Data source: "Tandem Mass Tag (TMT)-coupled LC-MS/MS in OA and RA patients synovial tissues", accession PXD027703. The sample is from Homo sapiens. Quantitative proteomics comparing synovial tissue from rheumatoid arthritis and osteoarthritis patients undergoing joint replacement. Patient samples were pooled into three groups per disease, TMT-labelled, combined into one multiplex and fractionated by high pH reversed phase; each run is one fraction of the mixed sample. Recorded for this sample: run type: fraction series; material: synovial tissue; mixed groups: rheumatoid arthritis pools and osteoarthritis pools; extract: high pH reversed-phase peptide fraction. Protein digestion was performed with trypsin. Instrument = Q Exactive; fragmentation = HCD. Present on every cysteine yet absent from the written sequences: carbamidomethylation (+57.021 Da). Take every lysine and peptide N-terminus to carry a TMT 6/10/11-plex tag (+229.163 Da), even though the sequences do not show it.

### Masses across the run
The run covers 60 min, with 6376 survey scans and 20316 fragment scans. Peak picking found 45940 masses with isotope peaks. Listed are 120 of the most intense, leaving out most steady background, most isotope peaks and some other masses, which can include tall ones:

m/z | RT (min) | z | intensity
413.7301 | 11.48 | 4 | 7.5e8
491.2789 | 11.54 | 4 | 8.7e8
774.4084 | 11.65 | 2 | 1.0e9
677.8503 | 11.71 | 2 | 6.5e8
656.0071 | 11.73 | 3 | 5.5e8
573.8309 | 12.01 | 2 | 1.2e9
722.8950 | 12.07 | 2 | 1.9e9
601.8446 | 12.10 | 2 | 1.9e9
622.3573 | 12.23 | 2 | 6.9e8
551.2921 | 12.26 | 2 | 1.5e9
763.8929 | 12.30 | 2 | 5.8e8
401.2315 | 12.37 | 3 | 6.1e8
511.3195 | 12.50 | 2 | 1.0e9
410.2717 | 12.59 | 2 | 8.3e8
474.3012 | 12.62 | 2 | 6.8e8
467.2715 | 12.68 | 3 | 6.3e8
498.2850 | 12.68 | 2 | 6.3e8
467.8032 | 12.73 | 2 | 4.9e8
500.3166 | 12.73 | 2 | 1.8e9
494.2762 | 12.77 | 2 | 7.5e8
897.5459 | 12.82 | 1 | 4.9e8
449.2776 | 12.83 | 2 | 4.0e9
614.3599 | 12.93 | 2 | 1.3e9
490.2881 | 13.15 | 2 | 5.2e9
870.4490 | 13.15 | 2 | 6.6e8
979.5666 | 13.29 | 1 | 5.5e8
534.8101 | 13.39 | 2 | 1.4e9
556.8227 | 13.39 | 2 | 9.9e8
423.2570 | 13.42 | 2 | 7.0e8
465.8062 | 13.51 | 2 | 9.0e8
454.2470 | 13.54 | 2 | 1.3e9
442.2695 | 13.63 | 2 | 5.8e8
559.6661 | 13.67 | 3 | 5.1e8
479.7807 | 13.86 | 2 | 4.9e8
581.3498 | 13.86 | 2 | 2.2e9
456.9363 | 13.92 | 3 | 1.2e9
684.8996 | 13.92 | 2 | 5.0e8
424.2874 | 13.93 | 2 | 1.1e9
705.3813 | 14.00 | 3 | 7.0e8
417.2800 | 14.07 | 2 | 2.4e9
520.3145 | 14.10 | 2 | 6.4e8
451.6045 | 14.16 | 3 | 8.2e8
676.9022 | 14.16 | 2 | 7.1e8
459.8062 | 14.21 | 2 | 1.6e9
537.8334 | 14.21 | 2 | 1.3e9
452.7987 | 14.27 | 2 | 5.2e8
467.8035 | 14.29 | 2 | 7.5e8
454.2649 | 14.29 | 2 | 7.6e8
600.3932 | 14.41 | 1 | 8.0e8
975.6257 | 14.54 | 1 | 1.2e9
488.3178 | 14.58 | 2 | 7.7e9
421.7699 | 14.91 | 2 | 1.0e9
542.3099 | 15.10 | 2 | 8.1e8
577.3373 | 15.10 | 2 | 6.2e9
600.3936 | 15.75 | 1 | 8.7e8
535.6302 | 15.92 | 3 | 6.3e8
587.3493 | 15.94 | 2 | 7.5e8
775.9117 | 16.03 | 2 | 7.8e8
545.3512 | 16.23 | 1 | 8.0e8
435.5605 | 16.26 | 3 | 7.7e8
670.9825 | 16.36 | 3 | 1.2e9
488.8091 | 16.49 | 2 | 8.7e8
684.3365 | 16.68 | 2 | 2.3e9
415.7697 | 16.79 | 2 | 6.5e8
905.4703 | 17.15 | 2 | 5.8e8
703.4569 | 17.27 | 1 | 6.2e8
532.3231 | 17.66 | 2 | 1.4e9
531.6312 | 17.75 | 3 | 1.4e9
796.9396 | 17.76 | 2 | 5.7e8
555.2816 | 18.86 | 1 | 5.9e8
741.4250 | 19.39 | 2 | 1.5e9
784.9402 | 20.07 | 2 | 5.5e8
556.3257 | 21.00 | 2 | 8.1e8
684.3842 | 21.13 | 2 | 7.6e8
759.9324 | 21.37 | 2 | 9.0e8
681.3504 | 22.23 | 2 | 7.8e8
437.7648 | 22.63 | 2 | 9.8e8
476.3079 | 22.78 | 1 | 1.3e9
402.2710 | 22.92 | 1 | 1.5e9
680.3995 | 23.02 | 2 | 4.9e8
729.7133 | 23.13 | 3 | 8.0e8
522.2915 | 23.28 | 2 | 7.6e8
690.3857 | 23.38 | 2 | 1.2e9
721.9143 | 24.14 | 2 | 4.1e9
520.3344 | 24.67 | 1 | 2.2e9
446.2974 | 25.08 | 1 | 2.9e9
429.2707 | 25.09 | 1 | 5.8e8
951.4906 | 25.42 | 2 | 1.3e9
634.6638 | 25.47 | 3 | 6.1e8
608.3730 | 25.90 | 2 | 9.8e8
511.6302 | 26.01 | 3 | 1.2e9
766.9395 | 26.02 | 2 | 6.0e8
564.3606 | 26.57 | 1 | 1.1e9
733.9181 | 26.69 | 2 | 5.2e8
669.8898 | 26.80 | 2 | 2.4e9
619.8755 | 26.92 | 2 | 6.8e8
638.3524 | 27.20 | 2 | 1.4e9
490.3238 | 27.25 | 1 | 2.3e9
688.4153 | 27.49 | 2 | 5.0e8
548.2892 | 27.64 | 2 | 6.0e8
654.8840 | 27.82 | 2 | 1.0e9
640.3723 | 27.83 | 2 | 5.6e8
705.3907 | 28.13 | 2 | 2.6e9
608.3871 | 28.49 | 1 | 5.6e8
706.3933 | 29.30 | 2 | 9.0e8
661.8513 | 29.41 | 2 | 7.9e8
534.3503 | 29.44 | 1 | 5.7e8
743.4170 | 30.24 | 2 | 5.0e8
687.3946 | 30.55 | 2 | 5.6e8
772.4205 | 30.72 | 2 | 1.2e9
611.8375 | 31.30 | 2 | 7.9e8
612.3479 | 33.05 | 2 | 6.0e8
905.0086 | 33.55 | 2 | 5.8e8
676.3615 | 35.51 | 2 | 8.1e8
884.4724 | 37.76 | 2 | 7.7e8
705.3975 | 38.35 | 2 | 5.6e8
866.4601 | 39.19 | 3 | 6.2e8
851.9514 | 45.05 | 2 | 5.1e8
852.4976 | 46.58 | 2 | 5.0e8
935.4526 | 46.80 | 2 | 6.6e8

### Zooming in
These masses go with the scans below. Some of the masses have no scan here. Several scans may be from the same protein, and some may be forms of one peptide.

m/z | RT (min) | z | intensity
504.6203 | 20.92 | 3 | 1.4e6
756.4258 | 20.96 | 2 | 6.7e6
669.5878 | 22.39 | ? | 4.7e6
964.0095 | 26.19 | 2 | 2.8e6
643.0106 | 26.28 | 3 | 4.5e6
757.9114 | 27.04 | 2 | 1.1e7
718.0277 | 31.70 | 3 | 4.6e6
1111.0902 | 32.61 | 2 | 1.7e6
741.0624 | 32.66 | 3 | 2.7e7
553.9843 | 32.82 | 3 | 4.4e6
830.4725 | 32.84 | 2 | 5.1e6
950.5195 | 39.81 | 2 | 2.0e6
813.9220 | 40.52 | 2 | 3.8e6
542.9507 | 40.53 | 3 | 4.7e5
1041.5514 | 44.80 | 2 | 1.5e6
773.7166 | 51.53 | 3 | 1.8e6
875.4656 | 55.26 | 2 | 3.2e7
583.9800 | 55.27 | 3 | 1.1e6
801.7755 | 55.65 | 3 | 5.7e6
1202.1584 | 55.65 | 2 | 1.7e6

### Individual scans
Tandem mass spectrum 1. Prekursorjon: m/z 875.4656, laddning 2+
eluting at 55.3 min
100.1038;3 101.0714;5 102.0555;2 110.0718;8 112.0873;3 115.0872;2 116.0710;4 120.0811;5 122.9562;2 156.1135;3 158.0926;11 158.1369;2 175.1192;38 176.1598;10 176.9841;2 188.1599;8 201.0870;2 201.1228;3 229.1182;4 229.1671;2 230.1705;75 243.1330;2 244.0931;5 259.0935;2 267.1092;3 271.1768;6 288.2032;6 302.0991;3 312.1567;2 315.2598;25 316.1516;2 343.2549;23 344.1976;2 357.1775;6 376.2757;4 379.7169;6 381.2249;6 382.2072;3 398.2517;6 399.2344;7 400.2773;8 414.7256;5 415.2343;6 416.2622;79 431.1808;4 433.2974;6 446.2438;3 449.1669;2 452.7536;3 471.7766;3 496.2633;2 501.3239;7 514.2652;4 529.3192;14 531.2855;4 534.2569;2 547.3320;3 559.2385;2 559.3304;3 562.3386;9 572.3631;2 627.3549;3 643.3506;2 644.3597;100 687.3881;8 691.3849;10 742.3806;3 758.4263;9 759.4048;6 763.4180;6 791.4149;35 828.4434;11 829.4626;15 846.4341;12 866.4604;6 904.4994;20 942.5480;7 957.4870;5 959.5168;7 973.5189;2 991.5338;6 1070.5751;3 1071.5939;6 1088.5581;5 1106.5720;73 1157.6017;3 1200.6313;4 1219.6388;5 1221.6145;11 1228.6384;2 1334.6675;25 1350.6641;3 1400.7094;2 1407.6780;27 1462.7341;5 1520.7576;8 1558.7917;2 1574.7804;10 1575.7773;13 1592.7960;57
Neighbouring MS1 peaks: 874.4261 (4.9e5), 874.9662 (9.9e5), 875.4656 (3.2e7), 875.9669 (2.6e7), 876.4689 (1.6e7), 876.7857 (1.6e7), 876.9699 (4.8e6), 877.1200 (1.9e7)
Candidates:
  IGEDFISDLDQLR (confidence 0.99)
Fragment ions:
- immonium Q, 101.07
- immonium E, 102.06
- immonium R-NH3, 112.09
- immonium F, 120.08
- y1-NH3, 158.09
- y1, 175.12
- int(IS), 201.12
- int(DL), 229.12
- tag ion, 230.17
- int(DQ), 244.09
- y2-NH3, 271.18
- y2, 288.20
- int(GED), 302.10
- a1, 315.26
- int(ISD), 316.15
- b1, 343.25
- int(LDQ), 357.18
- y3-H2O, 398.25
- y3-NH3, 399.23
- b2, 400.28
- y3, 416.26
- int(SDLD), 431.18
- int(GEDF), 449.17
- a3, 501.32
- y4-NH3, 514.27
- b3, 529.32
- y4, 531.29
- y6-NH3, 742.38
- y6, 759.40
- a5, 763.42
- b5, 791.41
- y7, 846.43
- prec-H2O++, 866.46
- b6, 904.50
- y8, 959.52
- b7-H2O, 973.52
- b7, 991.53
- b8-H2O, 1088.56
- b9, 1219.64
- y10, 1221.61
- b10, 1334.67
- y11, 1350.66
- y12, 1407.68
- b11, 1462.73
- b12-NH3, 1558.79

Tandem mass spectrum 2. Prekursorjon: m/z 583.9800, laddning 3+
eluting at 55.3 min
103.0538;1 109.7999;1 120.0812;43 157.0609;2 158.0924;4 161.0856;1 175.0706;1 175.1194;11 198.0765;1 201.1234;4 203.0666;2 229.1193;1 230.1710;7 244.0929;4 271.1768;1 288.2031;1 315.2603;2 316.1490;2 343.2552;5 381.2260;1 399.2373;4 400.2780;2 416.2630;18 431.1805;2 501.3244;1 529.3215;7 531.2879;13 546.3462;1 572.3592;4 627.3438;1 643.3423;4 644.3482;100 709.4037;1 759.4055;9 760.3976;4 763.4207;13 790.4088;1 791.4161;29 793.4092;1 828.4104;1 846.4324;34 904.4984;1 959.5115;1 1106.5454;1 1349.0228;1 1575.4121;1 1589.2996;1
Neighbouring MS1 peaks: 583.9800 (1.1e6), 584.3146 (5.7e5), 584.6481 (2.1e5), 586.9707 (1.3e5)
Same neutral mass as scan 1, at another charge and at about the same time. The peaks in common include that scan's b6, y1, y2, y3, y4, y6, y7 and y8.
Candidates:
  IGEDFISDLDQLR (confidence 0.99)
Fragment ions:
- immonium F, 120.08
- y1-NH3, 158.09
- int(SD-CO), 175.07
- y1, 175.12
- int(IS), 201.12
- int(SD), 203.07
- int(DL), 229.12
- tag ion, 230.17
- int(DQ), 244.09
- y2-NH3, 271.18
- y2, 288.20
- a1, 315.26
- int(ISD), 316.15
- b1, 343.26
- y3-NH3, 399.24
- b2, 400.28
- y3, 416.26
- int(SDLD), 431.18
- a3, 501.32
- b3, 529.32
- y4, 531.29
- y5-NH3, 627.34
- b4, 644.35
- y6, 759.41
- a5, 763.42
- b5, 791.42
- y7, 846.43
- b6, 904.50
- y8, 959.51
- b8, 1106.55

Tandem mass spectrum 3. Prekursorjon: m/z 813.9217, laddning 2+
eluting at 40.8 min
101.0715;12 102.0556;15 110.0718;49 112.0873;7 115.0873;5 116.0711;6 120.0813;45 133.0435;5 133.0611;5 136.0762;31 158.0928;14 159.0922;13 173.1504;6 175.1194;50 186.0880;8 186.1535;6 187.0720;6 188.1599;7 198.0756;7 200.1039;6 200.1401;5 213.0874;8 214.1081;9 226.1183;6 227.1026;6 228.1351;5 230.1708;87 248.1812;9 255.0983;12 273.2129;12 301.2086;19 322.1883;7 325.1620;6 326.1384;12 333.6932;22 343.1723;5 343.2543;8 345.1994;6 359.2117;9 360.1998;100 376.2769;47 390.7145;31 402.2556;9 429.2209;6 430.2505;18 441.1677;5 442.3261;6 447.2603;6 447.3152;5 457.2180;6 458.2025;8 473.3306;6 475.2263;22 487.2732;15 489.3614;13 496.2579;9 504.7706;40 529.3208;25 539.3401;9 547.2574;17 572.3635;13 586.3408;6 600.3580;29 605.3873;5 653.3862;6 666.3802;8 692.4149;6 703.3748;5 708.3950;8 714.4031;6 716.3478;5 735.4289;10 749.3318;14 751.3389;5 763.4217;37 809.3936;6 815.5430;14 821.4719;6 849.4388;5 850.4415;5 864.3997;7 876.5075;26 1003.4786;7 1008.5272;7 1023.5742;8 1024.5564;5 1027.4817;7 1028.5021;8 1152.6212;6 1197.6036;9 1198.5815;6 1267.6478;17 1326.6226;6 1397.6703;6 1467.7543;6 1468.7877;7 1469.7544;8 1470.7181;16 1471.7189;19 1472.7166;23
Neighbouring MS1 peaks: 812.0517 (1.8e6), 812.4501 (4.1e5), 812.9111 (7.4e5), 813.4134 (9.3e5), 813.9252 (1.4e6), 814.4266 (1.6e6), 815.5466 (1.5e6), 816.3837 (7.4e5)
Candidates:
  AEGLYLFEN(deam)GQR (confidence 0.99)
Fragment ions:
- immonium Q, 101.07
- immonium E, 102.06
- immonium R-NH3, 112.09
- immonium F, 120.08
- immonium Y, 136.08
- y1-NH3, 158.09
- y1, 175.12
- tag ion, 230.17
- a1, 273.21
- b1, 301.21
- y3-NH3, 343.17
- y3, 360.20
- a2, 402.26
- b2, 430.25
- int(GLYL), 447.26
- y4-H2O, 457.22
- y4-NH3, 458.20
- y4, 475.23
- b3, 487.27
- a4, 572.36
- b4, 600.36
- a5, 735.43
- y6, 751.34
- b5, 763.42
- b6, 876.51
- b7, 1023.57
- y8, 1027.48
- b8, 1152.62
- y10, 1197.60
- b9, 1267.65

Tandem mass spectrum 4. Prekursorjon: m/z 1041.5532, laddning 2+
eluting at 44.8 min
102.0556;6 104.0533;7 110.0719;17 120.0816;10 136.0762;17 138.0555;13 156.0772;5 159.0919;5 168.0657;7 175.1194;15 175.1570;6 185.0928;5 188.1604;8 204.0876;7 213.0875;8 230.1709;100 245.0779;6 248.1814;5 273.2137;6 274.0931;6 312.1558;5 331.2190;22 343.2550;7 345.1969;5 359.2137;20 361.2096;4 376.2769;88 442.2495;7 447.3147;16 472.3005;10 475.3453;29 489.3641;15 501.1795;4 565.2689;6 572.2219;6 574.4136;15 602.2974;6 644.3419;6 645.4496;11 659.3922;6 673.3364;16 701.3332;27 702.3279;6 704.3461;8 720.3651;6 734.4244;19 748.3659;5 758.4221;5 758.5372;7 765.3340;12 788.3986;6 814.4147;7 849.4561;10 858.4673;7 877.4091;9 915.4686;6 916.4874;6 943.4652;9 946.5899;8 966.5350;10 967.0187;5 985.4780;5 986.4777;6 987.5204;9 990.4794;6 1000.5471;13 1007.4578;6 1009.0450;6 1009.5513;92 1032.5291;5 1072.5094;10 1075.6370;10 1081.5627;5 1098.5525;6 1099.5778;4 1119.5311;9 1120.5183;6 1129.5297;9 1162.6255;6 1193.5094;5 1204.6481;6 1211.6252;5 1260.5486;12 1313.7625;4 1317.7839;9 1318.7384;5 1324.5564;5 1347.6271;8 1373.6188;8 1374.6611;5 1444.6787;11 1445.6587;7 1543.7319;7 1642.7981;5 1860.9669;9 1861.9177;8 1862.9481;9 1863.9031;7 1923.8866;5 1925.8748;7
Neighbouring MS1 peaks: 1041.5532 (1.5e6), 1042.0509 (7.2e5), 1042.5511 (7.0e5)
Candidates:
  EM(ox)SGDLEEGMLAVVK (confidence 0.99)
Fragment ions:
- immonium E, 102.06
- immonium M, 104.05
- tag ion, 230.17
- a1, 331.22
- b1, 359.21
- y1, 376.28
- b2-CH4SO, 442.25
- y2, 475.35
- y3, 574.41
- y4, 645.45
- y10++, 659.39
- b5-CH4SO, 701.33
- y5, 758.54
- b5, 765.33
- b6-CH4SO, 814.41
- b7-CH4SO, 943.47
- y7, 946.59
- b7, 1007.46
- prec-CH4SO++, 1009.55
- prec-H2O++, 1032.53
- b8-CH4SO, 1072.51
- y8, 1075.64
- b9-CH4SO, 1129.53
- b9, 1193.51
- y10, 1317.78
- b10, 1324.56
- b12-CH4SO, 1444.68

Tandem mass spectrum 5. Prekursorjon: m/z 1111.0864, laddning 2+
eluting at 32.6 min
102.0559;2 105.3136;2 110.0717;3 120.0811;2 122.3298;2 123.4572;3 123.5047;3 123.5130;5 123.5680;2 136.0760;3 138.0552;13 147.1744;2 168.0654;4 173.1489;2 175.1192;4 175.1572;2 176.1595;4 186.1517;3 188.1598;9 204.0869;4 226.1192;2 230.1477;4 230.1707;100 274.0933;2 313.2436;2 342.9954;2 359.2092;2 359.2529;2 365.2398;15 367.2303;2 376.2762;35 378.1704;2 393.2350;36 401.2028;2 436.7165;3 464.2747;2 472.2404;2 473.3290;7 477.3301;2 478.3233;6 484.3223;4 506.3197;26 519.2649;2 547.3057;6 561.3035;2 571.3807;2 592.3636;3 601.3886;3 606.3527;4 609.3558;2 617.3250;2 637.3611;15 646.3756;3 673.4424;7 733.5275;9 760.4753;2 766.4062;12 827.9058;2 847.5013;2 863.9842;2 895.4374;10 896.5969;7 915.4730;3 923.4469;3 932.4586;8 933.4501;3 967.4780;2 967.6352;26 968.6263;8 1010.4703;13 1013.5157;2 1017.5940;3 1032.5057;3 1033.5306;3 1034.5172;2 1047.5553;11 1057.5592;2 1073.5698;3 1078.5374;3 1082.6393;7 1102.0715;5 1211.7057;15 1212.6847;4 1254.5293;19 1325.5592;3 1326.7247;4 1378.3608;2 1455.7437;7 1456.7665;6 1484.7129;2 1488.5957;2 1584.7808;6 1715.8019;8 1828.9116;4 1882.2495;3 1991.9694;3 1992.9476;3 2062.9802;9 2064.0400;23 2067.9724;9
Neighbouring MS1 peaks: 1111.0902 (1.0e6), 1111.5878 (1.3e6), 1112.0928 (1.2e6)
Candidates:
  YLMEEDEDAYKK (confidence 0.99)
Fragment ions:
- immonium E, 102.06
- immonium Y, 136.08
- tag ion, 230.17
- y1-NH3, 359.25
- a1, 365.24
- y1, 376.28
- b1, 393.24
- a2, 478.32
- b2, 506.32
- int(AYK), 592.36
- y6++, 606.35
- a3, 609.36
- b3, 637.36
- y2, 733.53
- b4, 766.41
- b5, 895.44
- y3, 896.60
- b11++, 923.45
- y4, 967.64
- b6, 1010.47
- prec-H2O++, 1102.07
- y6, 1211.71
- b8, 1254.53
- b9, 1325.56
- y7, 1326.72
- y11, 1828.91

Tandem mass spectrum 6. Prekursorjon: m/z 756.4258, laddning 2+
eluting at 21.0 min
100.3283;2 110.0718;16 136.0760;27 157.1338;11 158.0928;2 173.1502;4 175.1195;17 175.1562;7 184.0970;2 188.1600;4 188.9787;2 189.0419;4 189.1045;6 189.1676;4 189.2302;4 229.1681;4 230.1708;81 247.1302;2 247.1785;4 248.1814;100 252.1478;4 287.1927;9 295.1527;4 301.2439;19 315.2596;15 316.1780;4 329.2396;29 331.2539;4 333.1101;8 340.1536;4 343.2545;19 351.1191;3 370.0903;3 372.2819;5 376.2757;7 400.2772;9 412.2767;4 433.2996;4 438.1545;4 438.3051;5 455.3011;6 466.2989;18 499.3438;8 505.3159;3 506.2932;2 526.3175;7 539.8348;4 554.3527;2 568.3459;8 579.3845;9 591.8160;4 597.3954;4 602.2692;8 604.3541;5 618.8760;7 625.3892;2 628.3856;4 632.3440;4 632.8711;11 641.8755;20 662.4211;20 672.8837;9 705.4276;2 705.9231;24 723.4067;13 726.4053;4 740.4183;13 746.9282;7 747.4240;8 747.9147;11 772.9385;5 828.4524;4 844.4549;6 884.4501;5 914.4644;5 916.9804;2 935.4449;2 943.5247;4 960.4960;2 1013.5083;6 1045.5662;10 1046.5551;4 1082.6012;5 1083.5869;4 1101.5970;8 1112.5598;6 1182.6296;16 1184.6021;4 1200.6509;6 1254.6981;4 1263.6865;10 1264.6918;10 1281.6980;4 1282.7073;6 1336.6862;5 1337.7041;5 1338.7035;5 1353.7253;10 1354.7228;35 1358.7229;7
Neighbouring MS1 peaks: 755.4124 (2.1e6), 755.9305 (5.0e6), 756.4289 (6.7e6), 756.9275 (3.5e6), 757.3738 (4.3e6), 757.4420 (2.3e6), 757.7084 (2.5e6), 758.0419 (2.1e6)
Candidates:
  GIVEESVTGVHR (confidence 0.99)
Fragment ions:
- immonium H, 110.07
- y1-NH3, 158.09
- y1, 175.12
- tag ion, 230.17
- b1, 287.19
- y2-NH3, 295.15
- a2, 372.28
- b2, 400.28
- b3, 499.34
- b4, 628.39
- prec-H2O++, 747.42
- prec-NH3++, 747.91
- b6, 844.45
- y8, 884.45
- b7, 943.52
- y9, 1013.51
- b9-H2O, 1083.59
- b9, 1101.60
- y10, 1112.56
- b10, 1200.65
- b11, 1337.70
- b11 13C, 1338.70

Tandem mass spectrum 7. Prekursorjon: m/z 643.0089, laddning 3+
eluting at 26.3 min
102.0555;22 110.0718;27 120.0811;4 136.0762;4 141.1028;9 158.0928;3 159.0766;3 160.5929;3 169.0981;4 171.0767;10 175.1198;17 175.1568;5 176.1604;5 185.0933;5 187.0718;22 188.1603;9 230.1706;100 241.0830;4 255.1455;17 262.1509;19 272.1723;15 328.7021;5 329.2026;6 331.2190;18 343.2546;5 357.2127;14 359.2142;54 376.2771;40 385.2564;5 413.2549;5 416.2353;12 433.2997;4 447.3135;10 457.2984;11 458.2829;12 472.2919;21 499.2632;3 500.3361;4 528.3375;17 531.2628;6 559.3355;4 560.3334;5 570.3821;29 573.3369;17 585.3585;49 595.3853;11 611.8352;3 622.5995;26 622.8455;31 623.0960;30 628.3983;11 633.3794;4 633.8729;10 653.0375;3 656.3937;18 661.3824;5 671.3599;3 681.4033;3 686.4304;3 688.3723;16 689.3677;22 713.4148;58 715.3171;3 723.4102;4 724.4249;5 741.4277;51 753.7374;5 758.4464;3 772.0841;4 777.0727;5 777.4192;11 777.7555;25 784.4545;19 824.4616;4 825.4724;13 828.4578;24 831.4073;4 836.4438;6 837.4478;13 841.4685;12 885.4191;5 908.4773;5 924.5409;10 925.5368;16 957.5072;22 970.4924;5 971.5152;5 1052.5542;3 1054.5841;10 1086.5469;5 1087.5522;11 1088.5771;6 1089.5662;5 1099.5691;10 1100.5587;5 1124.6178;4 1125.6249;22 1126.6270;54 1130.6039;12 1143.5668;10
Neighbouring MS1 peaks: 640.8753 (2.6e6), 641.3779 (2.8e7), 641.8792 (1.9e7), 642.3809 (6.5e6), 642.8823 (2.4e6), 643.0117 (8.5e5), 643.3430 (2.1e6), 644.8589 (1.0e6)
Candidates:
  GLGAGAGAGEESPATSLPR (confidence 0.99)
Fragment ions:
- immonium E, 102.06
- y1-NH3, 158.09
- y1, 175.12
- tag ion, 230.17
- y2-NH3, 255.15
- y2, 272.17
- y3, 385.26
- b3, 457.30
- y4, 472.29
- b4, 528.34
- y5, 573.34
- b5, 585.36
- a6, 628.40
- b6, 656.39
- b7, 713.41
- y7-H2O, 723.41
- y7, 741.43
- b8, 784.45
- y8, 828.46
- b9, 841.47
- y9, 957.51
- y10, 1086.55
- b11, 1099.57
- y11, 1143.57

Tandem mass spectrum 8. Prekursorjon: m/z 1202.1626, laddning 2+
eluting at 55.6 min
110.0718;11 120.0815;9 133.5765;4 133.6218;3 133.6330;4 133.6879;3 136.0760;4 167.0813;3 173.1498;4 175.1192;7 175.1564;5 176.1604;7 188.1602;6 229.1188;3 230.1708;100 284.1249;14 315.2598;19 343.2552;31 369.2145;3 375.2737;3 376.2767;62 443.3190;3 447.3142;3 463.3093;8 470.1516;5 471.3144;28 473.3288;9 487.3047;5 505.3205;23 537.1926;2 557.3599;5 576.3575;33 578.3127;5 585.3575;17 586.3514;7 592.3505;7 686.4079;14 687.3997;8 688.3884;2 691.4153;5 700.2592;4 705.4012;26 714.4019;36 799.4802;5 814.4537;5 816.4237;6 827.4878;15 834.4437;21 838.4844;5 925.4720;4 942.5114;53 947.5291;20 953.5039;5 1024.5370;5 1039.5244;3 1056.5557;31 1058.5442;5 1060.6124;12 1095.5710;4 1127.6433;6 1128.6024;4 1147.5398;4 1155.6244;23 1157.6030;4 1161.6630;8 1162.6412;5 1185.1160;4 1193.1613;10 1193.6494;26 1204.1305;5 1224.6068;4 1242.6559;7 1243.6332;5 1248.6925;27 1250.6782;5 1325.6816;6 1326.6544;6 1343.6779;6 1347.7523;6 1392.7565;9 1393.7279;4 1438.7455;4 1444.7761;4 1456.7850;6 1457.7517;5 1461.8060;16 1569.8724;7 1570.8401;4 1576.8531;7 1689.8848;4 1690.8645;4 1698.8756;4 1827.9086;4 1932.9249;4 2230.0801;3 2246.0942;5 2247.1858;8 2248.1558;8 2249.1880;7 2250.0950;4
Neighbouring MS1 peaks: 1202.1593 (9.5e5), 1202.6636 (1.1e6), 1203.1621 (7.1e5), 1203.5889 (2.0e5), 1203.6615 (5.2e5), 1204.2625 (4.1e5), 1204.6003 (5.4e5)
Candidates:
  LQNELDNVSTLLEEAEK (confidence 0.99)
Fragment ions:
- int(LD), 229.12
- tag ion, 230.17
- a1, 315.26
- b1, 343.26
- y1, 376.28
- a2, 443.32
- b2, 471.31
- y2-H2O, 487.30
- y2, 505.32
- a3, 557.36
- y3, 576.36
- b3, 585.36
- a4, 686.41
- y4, 705.40
- b4, 714.40
- b5, 827.49
- y5, 834.44
- b6, 942.51
- y6, 947.53
- b7-NH3, 1039.52
- b7, 1056.56
- y7, 1060.61
- b8, 1155.62
- y8, 1161.66
- prec-H2O++, 1193.16
- prec-NH3++, 1193.65
- b9, 1242.66
- y9, 1248.69
- y10, 1347.75
- y11-NH3, 1444.78
- b11, 1456.79
- y11, 1461.81
- b12, 1569.87

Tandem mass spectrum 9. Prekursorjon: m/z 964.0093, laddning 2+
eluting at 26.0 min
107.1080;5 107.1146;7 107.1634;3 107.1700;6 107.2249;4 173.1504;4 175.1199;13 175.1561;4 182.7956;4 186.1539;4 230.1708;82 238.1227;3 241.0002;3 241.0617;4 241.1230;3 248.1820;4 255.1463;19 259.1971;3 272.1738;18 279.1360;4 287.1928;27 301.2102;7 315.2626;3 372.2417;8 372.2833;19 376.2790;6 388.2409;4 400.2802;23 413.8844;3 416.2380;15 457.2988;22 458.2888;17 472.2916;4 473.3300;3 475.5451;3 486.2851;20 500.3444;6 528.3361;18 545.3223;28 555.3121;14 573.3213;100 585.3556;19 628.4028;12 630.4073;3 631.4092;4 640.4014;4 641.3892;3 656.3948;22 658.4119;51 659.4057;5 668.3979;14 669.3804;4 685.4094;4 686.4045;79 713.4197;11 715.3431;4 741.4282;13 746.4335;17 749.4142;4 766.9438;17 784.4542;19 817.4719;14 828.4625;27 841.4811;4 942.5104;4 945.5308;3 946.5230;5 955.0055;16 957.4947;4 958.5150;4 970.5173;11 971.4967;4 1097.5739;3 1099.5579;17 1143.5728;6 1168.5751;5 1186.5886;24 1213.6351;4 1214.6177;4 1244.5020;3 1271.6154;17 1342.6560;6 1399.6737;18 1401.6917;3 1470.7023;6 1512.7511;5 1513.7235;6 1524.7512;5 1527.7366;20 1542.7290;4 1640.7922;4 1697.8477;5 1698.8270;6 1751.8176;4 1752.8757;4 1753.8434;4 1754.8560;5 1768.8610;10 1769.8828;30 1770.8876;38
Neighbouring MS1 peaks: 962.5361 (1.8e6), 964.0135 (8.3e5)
Same neutral mass as scan 7, at another charge and at about the same time. Shared peaks include that scan's b11, y1, y2, y4, y7, y8, y9 and y11.
Candidates:
  GLGAGAGAGEESPATSLPR (confidence 0.99)
Fragment ions:
- y1, 175.12
- tag ion, 230.17
- y2-NH3, 255.15
- a1, 259.20
- y2, 272.17
- b1, 287.19
- a2, 372.28
- b2, 400.28
- b3, 457.30
- y4, 472.29
- a4, 500.34
- b4, 528.34
- b5, 585.36
- a6, 628.40
- b6, 656.39
- b7, 713.42
- y7, 741.43
- b8, 784.45
- y8, 828.46
- b9, 841.48
- prec-H2O++, 955.01
- y9, 957.49
- b10, 970.52
- b11, 1099.56
- y11, 1143.57
- b12-H2O, 1168.58
- b12, 1186.59
- y12, 1214.62
- y13, 1271.62
- y14, 1342.66
- y15, 1399.67
- y16, 1470.70
- b16-H2O, 1524.75
- y17, 1527.74
- b16, 1542.73
- y18, 1640.79
- b18, 1752.88

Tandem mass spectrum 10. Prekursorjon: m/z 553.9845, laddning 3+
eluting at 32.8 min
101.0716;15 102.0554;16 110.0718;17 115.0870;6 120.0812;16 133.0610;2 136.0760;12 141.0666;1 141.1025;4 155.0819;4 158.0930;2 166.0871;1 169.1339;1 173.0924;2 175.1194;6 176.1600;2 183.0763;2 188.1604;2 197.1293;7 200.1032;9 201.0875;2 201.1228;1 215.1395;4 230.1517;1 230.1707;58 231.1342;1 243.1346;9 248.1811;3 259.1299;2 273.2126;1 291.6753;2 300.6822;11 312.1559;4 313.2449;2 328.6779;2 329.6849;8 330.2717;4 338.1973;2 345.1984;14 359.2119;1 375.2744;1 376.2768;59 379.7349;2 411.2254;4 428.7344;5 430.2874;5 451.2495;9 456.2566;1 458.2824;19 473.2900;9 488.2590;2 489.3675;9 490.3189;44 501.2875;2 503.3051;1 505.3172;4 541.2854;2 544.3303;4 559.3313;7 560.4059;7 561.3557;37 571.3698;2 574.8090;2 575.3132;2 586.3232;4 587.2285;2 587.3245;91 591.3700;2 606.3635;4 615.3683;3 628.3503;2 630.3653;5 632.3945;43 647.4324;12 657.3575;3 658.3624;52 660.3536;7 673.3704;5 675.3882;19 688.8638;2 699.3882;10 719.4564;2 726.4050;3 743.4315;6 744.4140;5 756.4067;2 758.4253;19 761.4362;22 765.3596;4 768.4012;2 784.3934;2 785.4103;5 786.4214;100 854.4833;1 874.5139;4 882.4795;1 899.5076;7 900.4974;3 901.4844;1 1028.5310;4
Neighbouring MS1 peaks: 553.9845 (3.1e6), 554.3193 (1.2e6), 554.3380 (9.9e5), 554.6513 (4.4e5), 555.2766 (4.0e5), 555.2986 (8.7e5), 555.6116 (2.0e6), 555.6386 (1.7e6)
Candidates:
  DLEAQIEAANK (confidence 0.99)
Fragment ions:
- immonium Q, 101.07
- immonium E, 102.06
- int(EA-CO), 173.09
- int(EA-H2O), 183.08
- int(AQ), 200.10
- int(EA), 201.09
- int(LE-CO), 215.14
- tag ion, 230.17
- int(LE), 243.13
- b1, 345.20
- y1, 376.28
- a2, 430.29
- b2, 458.28
- y2-NH3, 473.29
- y2, 490.32
- y3-NH3, 544.33
- a3, 559.33
- y3, 561.36
- b3, 587.32
- y4-NH3, 615.37
- a4, 630.37
- y4, 632.39
- b4, 658.36
- y5-H2O, 743.43
- y5-NH3, 744.41
- a5, 758.43
- y5, 761.44
- b5, 786.42
- y6, 874.51
- b6-NH3, 882.48
- b6, 899.51

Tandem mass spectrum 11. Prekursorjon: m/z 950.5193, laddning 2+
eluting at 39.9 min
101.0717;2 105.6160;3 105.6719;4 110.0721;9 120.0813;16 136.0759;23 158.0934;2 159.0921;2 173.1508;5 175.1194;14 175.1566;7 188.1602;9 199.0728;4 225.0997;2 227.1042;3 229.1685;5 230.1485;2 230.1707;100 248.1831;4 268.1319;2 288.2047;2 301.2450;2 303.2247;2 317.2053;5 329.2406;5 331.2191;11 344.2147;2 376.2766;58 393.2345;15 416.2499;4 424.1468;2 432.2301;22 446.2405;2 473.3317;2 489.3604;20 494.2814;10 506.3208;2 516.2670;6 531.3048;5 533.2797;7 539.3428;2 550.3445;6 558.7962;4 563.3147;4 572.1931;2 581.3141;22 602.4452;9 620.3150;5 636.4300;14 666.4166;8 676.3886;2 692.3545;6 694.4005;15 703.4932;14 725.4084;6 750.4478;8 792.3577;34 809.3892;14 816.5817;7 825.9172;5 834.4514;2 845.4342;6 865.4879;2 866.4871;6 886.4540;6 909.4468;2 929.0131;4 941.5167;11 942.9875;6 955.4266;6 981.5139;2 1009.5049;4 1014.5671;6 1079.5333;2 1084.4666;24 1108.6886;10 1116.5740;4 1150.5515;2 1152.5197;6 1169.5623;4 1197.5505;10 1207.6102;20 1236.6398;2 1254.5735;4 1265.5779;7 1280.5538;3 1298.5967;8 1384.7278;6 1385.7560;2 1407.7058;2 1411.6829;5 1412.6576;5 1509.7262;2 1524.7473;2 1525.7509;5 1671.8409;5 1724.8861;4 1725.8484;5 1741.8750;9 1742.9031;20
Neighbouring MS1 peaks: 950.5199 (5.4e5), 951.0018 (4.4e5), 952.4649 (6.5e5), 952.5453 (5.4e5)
Candidates:
  SDTSGDYEITLLK (confidence 0.99)
Fragment ions:
- immonium Y, 136.08
- tag ion, 230.17
- b1, 317.21
- y1, 376.28
- b2, 432.23
- y2, 489.36
- b3, 533.28
- y3, 602.45
- b4, 620.32
- y4, 703.49
- b6, 792.36
- y5, 816.58
- prec-H2O++, 941.52
- b7, 955.43
- b8, 1084.47
- y7, 1108.69
- a9, 1169.56
- b9, 1197.55
- b10, 1298.60
- b11, 1411.68

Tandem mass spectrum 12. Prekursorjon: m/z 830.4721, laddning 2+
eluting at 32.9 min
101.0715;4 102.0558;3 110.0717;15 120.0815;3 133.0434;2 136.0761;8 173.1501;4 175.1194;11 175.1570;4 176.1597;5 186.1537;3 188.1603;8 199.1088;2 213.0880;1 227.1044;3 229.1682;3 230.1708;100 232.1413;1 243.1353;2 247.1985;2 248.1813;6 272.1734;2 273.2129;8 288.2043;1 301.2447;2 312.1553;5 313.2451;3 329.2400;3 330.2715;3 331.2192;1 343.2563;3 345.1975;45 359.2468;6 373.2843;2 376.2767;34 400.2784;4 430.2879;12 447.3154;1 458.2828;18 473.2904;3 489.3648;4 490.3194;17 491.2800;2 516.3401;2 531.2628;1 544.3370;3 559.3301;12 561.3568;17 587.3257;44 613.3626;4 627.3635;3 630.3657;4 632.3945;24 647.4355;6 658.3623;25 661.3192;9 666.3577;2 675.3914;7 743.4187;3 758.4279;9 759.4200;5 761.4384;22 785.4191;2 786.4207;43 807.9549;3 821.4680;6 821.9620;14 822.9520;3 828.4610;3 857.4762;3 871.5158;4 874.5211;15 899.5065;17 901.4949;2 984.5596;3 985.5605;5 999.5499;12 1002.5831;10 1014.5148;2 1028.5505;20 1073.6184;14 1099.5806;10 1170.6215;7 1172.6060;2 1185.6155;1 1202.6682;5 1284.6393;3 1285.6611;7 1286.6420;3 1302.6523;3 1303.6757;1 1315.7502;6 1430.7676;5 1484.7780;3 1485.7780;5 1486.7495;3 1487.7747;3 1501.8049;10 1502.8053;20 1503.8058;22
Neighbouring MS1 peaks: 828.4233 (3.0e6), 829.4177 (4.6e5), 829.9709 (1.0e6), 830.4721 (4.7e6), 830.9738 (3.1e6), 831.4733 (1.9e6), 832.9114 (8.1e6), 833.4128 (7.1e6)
Same neutral mass as scan 10, at another charge and at about the same time. Shared peaks include that scan's b5, b6, y1, y2, y3, y4, y5 and y6.
Candidates:
  DLEAQIEAANK (confidence 0.99)
Fragment ions:
- immonium Q, 101.07
- immonium E, 102.06
- tag ion, 230.17
- int(LE), 243.14
- b1, 345.20
- y1-NH3, 359.25
- y1, 376.28
- a2, 430.29
- b2, 458.28
- y2-NH3, 473.29
- y2, 490.32
- a3, 559.33
- y3, 561.36
- b3, 587.33
- a4, 630.37
- y4, 632.39
- b4, 658.36
- a5, 758.43
- y5, 761.44
- b5, 786.42
- prec-H2O++, 821.47
- prec-NH3++, 821.96
- a6, 871.52
- y6, 874.52
- b6, 899.51
- y7-NH3, 985.56
- y7, 1002.58
- b7, 1028.55
- y8, 1073.62
- b8, 1099.58
- b9, 1170.62
- y9, 1202.67
- y10, 1315.75

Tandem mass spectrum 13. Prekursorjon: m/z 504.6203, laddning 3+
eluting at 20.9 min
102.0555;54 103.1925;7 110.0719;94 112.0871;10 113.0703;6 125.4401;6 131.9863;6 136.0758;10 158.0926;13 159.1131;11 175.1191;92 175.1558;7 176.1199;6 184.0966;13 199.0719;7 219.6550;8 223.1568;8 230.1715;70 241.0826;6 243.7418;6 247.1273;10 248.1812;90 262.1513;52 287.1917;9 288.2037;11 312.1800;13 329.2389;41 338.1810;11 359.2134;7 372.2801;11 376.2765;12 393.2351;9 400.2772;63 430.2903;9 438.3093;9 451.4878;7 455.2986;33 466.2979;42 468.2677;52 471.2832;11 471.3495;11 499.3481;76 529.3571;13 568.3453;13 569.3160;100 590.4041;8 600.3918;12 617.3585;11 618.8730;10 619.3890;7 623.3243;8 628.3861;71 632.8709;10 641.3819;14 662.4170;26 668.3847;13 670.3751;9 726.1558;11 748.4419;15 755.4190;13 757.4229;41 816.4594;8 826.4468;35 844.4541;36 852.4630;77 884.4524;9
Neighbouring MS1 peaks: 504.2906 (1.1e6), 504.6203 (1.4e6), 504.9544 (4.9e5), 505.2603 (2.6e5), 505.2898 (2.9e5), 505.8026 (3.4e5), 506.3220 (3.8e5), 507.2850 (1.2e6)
Same neutral mass as scan 6, in a different charge state and at about the same time. The peaks in common include scan 6's b1, b2, b3, b4, b6, y1 and y8.
Candidates:
  GIVEESVTGVHR (confidence 0.99)
Fragment ions:
- immonium E, 102.06
- immonium H, 110.07
- immonium R-NH3, 112.09
- y1-NH3, 158.09
- y1, 175.12
- tag ion, 230.17
- b1, 287.19
- y2, 312.18
- a2, 372.28
- y3-H2O, 393.24
- b2, 400.28
- y4, 468.27
- a3, 471.35
- b3, 499.35
- y5, 569.32
- a4, 600.39
- b4, 628.39
- y6, 668.38
- y7, 755.42
- b5, 757.42
- b6-H2O, 826.45
- b6, 844.45
- y8, 884.45

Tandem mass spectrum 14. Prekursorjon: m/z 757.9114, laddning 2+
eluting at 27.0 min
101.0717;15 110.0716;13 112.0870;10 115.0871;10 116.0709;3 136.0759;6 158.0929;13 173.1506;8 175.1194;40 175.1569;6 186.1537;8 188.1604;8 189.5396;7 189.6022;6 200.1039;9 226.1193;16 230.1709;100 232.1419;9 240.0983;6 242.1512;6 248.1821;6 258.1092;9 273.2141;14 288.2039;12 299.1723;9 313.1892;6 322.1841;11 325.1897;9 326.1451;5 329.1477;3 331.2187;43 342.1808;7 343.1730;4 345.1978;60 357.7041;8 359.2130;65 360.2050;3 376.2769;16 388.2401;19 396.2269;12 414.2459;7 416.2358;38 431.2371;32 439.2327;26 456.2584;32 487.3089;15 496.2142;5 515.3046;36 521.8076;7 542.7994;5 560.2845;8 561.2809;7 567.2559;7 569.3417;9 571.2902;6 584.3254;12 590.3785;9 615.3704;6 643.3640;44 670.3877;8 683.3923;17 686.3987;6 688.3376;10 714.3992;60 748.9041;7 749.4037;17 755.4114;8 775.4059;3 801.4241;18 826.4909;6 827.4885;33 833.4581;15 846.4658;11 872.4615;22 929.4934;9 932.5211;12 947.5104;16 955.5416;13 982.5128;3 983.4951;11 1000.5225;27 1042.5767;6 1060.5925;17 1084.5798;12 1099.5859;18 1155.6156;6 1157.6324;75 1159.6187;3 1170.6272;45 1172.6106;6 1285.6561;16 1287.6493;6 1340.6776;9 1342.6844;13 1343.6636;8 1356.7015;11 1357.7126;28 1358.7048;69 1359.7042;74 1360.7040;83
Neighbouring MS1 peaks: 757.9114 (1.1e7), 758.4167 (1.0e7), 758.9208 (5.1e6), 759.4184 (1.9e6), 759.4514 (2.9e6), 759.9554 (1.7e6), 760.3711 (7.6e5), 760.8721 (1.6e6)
Candidates:
  DAVQALQEAQGR (confidence 0.99)
Fragment ions:
- immonium Q, 101.07
- immonium R-NH3, 112.09
- y1-NH3, 158.09
- y1, 175.12
- tag ion, 230.17
- y2, 232.14
- int(AVQ), 299.17
- int(QAL), 313.19
- int(QEA), 329.15
- y3-NH3, 343.17
- b1, 345.20
- y3, 360.21
- a2, 388.24
- b2, 416.24
- y4, 431.24
- a3, 487.31
- b3, 515.30
- y5, 560.28
- a4, 615.37
- b4, 643.36
- y6, 688.34
- b5, 714.40
- prec-H2O++, 748.90
- prec-NH3++, 749.40
- y7, 801.42
- b6, 827.49
- y8, 872.46
- b7, 955.54
- y9-H2O, 982.51
- y9-NH3, 983.50
- y9, 1000.52
- b8, 1084.58
- y10, 1099.59
- b9, 1155.62
- y11, 1170.63
Another precursor seems to contribute: EPQVYTLPPSR, charge 2, m/z 758.42; its peaks: y4 456.26, y5 569.34, b3 584.33, y6 670.39, b4 683.39, y7 833.46, y8 932.52, b6 947.51, b7 1060.59, y10 1157.63

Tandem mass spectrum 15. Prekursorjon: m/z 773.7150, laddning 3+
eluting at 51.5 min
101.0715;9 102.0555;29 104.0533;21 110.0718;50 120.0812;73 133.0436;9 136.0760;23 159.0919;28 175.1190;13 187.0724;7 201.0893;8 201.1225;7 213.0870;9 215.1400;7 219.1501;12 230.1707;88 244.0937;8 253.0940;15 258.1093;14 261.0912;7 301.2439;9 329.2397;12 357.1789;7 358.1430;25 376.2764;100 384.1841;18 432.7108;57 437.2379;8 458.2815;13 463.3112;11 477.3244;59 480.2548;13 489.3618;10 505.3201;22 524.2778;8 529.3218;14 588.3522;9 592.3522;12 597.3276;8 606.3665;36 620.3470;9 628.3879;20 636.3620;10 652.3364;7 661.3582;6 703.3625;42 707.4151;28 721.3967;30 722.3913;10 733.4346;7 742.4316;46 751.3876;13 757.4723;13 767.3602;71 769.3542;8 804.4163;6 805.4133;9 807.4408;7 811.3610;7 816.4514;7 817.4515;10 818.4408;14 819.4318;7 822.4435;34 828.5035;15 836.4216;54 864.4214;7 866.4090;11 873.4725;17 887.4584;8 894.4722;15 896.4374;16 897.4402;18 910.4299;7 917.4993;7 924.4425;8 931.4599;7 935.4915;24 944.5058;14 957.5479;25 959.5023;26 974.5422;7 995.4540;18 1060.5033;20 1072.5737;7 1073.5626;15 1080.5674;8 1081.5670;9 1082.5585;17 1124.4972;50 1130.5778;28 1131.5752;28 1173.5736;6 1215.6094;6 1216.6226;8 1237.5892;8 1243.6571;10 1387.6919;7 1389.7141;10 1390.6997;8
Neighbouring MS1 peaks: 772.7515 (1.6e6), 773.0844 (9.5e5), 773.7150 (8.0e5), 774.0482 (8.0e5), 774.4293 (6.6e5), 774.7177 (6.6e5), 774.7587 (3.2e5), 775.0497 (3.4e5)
Candidates:
  FM(ox)QDPMEIFVDDETK (confidence 0.99)
Fragment ions:
- immonium Q, 101.07
- immonium E, 102.06
- immonium M, 104.05
- immonium F, 120.08
- tag ion, 230.17
- int(PME), 358.14
- y1, 376.28
- y2, 477.32
- b2, 524.28
- y3-H2O, 588.35
- y3, 606.37
- b3, 652.34
- b4-CH4SO, 703.36
- y4, 721.40
- b4, 767.36
- y5, 836.42
- b5, 864.42
- b6-CH4SO, 931.46
- y6, 935.49
- b6, 995.45
- b7-CH4SO, 1060.50
- y7, 1082.56
- b7, 1124.50
- b8, 1237.59
Another precursor seems to contribute: VVSLEAELQDISSQESK, charge 3, m/z 774.09; its peaks: y2 463.31, y3 592.35, b5 757.47, y5 807.44, b6 828.50, y6 894.47, b7 957.55

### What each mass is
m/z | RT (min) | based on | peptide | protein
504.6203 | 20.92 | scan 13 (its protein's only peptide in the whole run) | GIVEESVTGVHR | AHCYL1 (or a close relative) (rests on one peptide)
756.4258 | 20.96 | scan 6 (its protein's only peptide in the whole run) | GIVEESVTGVHR | AHCYL1 (or a close relative) (rests on one peptide)
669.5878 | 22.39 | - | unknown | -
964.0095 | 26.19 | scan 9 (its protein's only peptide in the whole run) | GLGAGAGAGEESPATSLPR | PGRMC2 (rests on one peptide)
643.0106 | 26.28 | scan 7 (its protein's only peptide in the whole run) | GLGAGAGAGEESPATSLPR | PGRMC2 (rests on one peptide)
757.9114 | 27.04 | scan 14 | DAVQALQEAQGR | CLEC11A
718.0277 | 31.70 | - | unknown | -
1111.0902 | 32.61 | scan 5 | YLMEEDEDAYKK | RPL5
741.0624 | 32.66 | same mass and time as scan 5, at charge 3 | YLMEEDEDAYKK | RPL5
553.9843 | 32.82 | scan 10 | DLEAQIEAANK | MYH10
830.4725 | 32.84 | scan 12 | DLEAQIEAANK | MYH10
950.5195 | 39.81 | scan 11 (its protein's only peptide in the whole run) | SDTSGDYEITLLK | ANXA3 (rests on one peptide)
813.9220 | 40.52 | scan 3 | AEGLYLFEN(deam)GQR | CLEC11A
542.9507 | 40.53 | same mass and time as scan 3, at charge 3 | AEGLYLFEN(deam)GQR | CLEC11A
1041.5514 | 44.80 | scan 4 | EM(ox)SGDLEEGMLAVVK | ANXA11
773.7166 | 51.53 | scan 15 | FM(ox)QDPMEIFVDDETK | DDX39B
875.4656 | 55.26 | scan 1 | IGEDFISDLDQLR | PYGM
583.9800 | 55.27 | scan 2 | IGEDFISDLDQLR | PYGM
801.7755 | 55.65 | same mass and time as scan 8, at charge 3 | LQNELDNVSTLLEEAEK | MYH10
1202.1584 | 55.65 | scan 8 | LQNELDNVSTLLEEAEK | MYH10

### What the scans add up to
- Scans 3 and 14: 2 peptides of C-type lectin domain family 11 member A (CLEC11A, Q9Y240). These scans cover residues 155-166 and 247-258 of its 323 residues.
- Scans 8, 10 and 12: 2 peptides of Myosin-10 (MYH10, P35580). These scans cover residues 1285-1301 and 1628-1638 of its 1976 residues.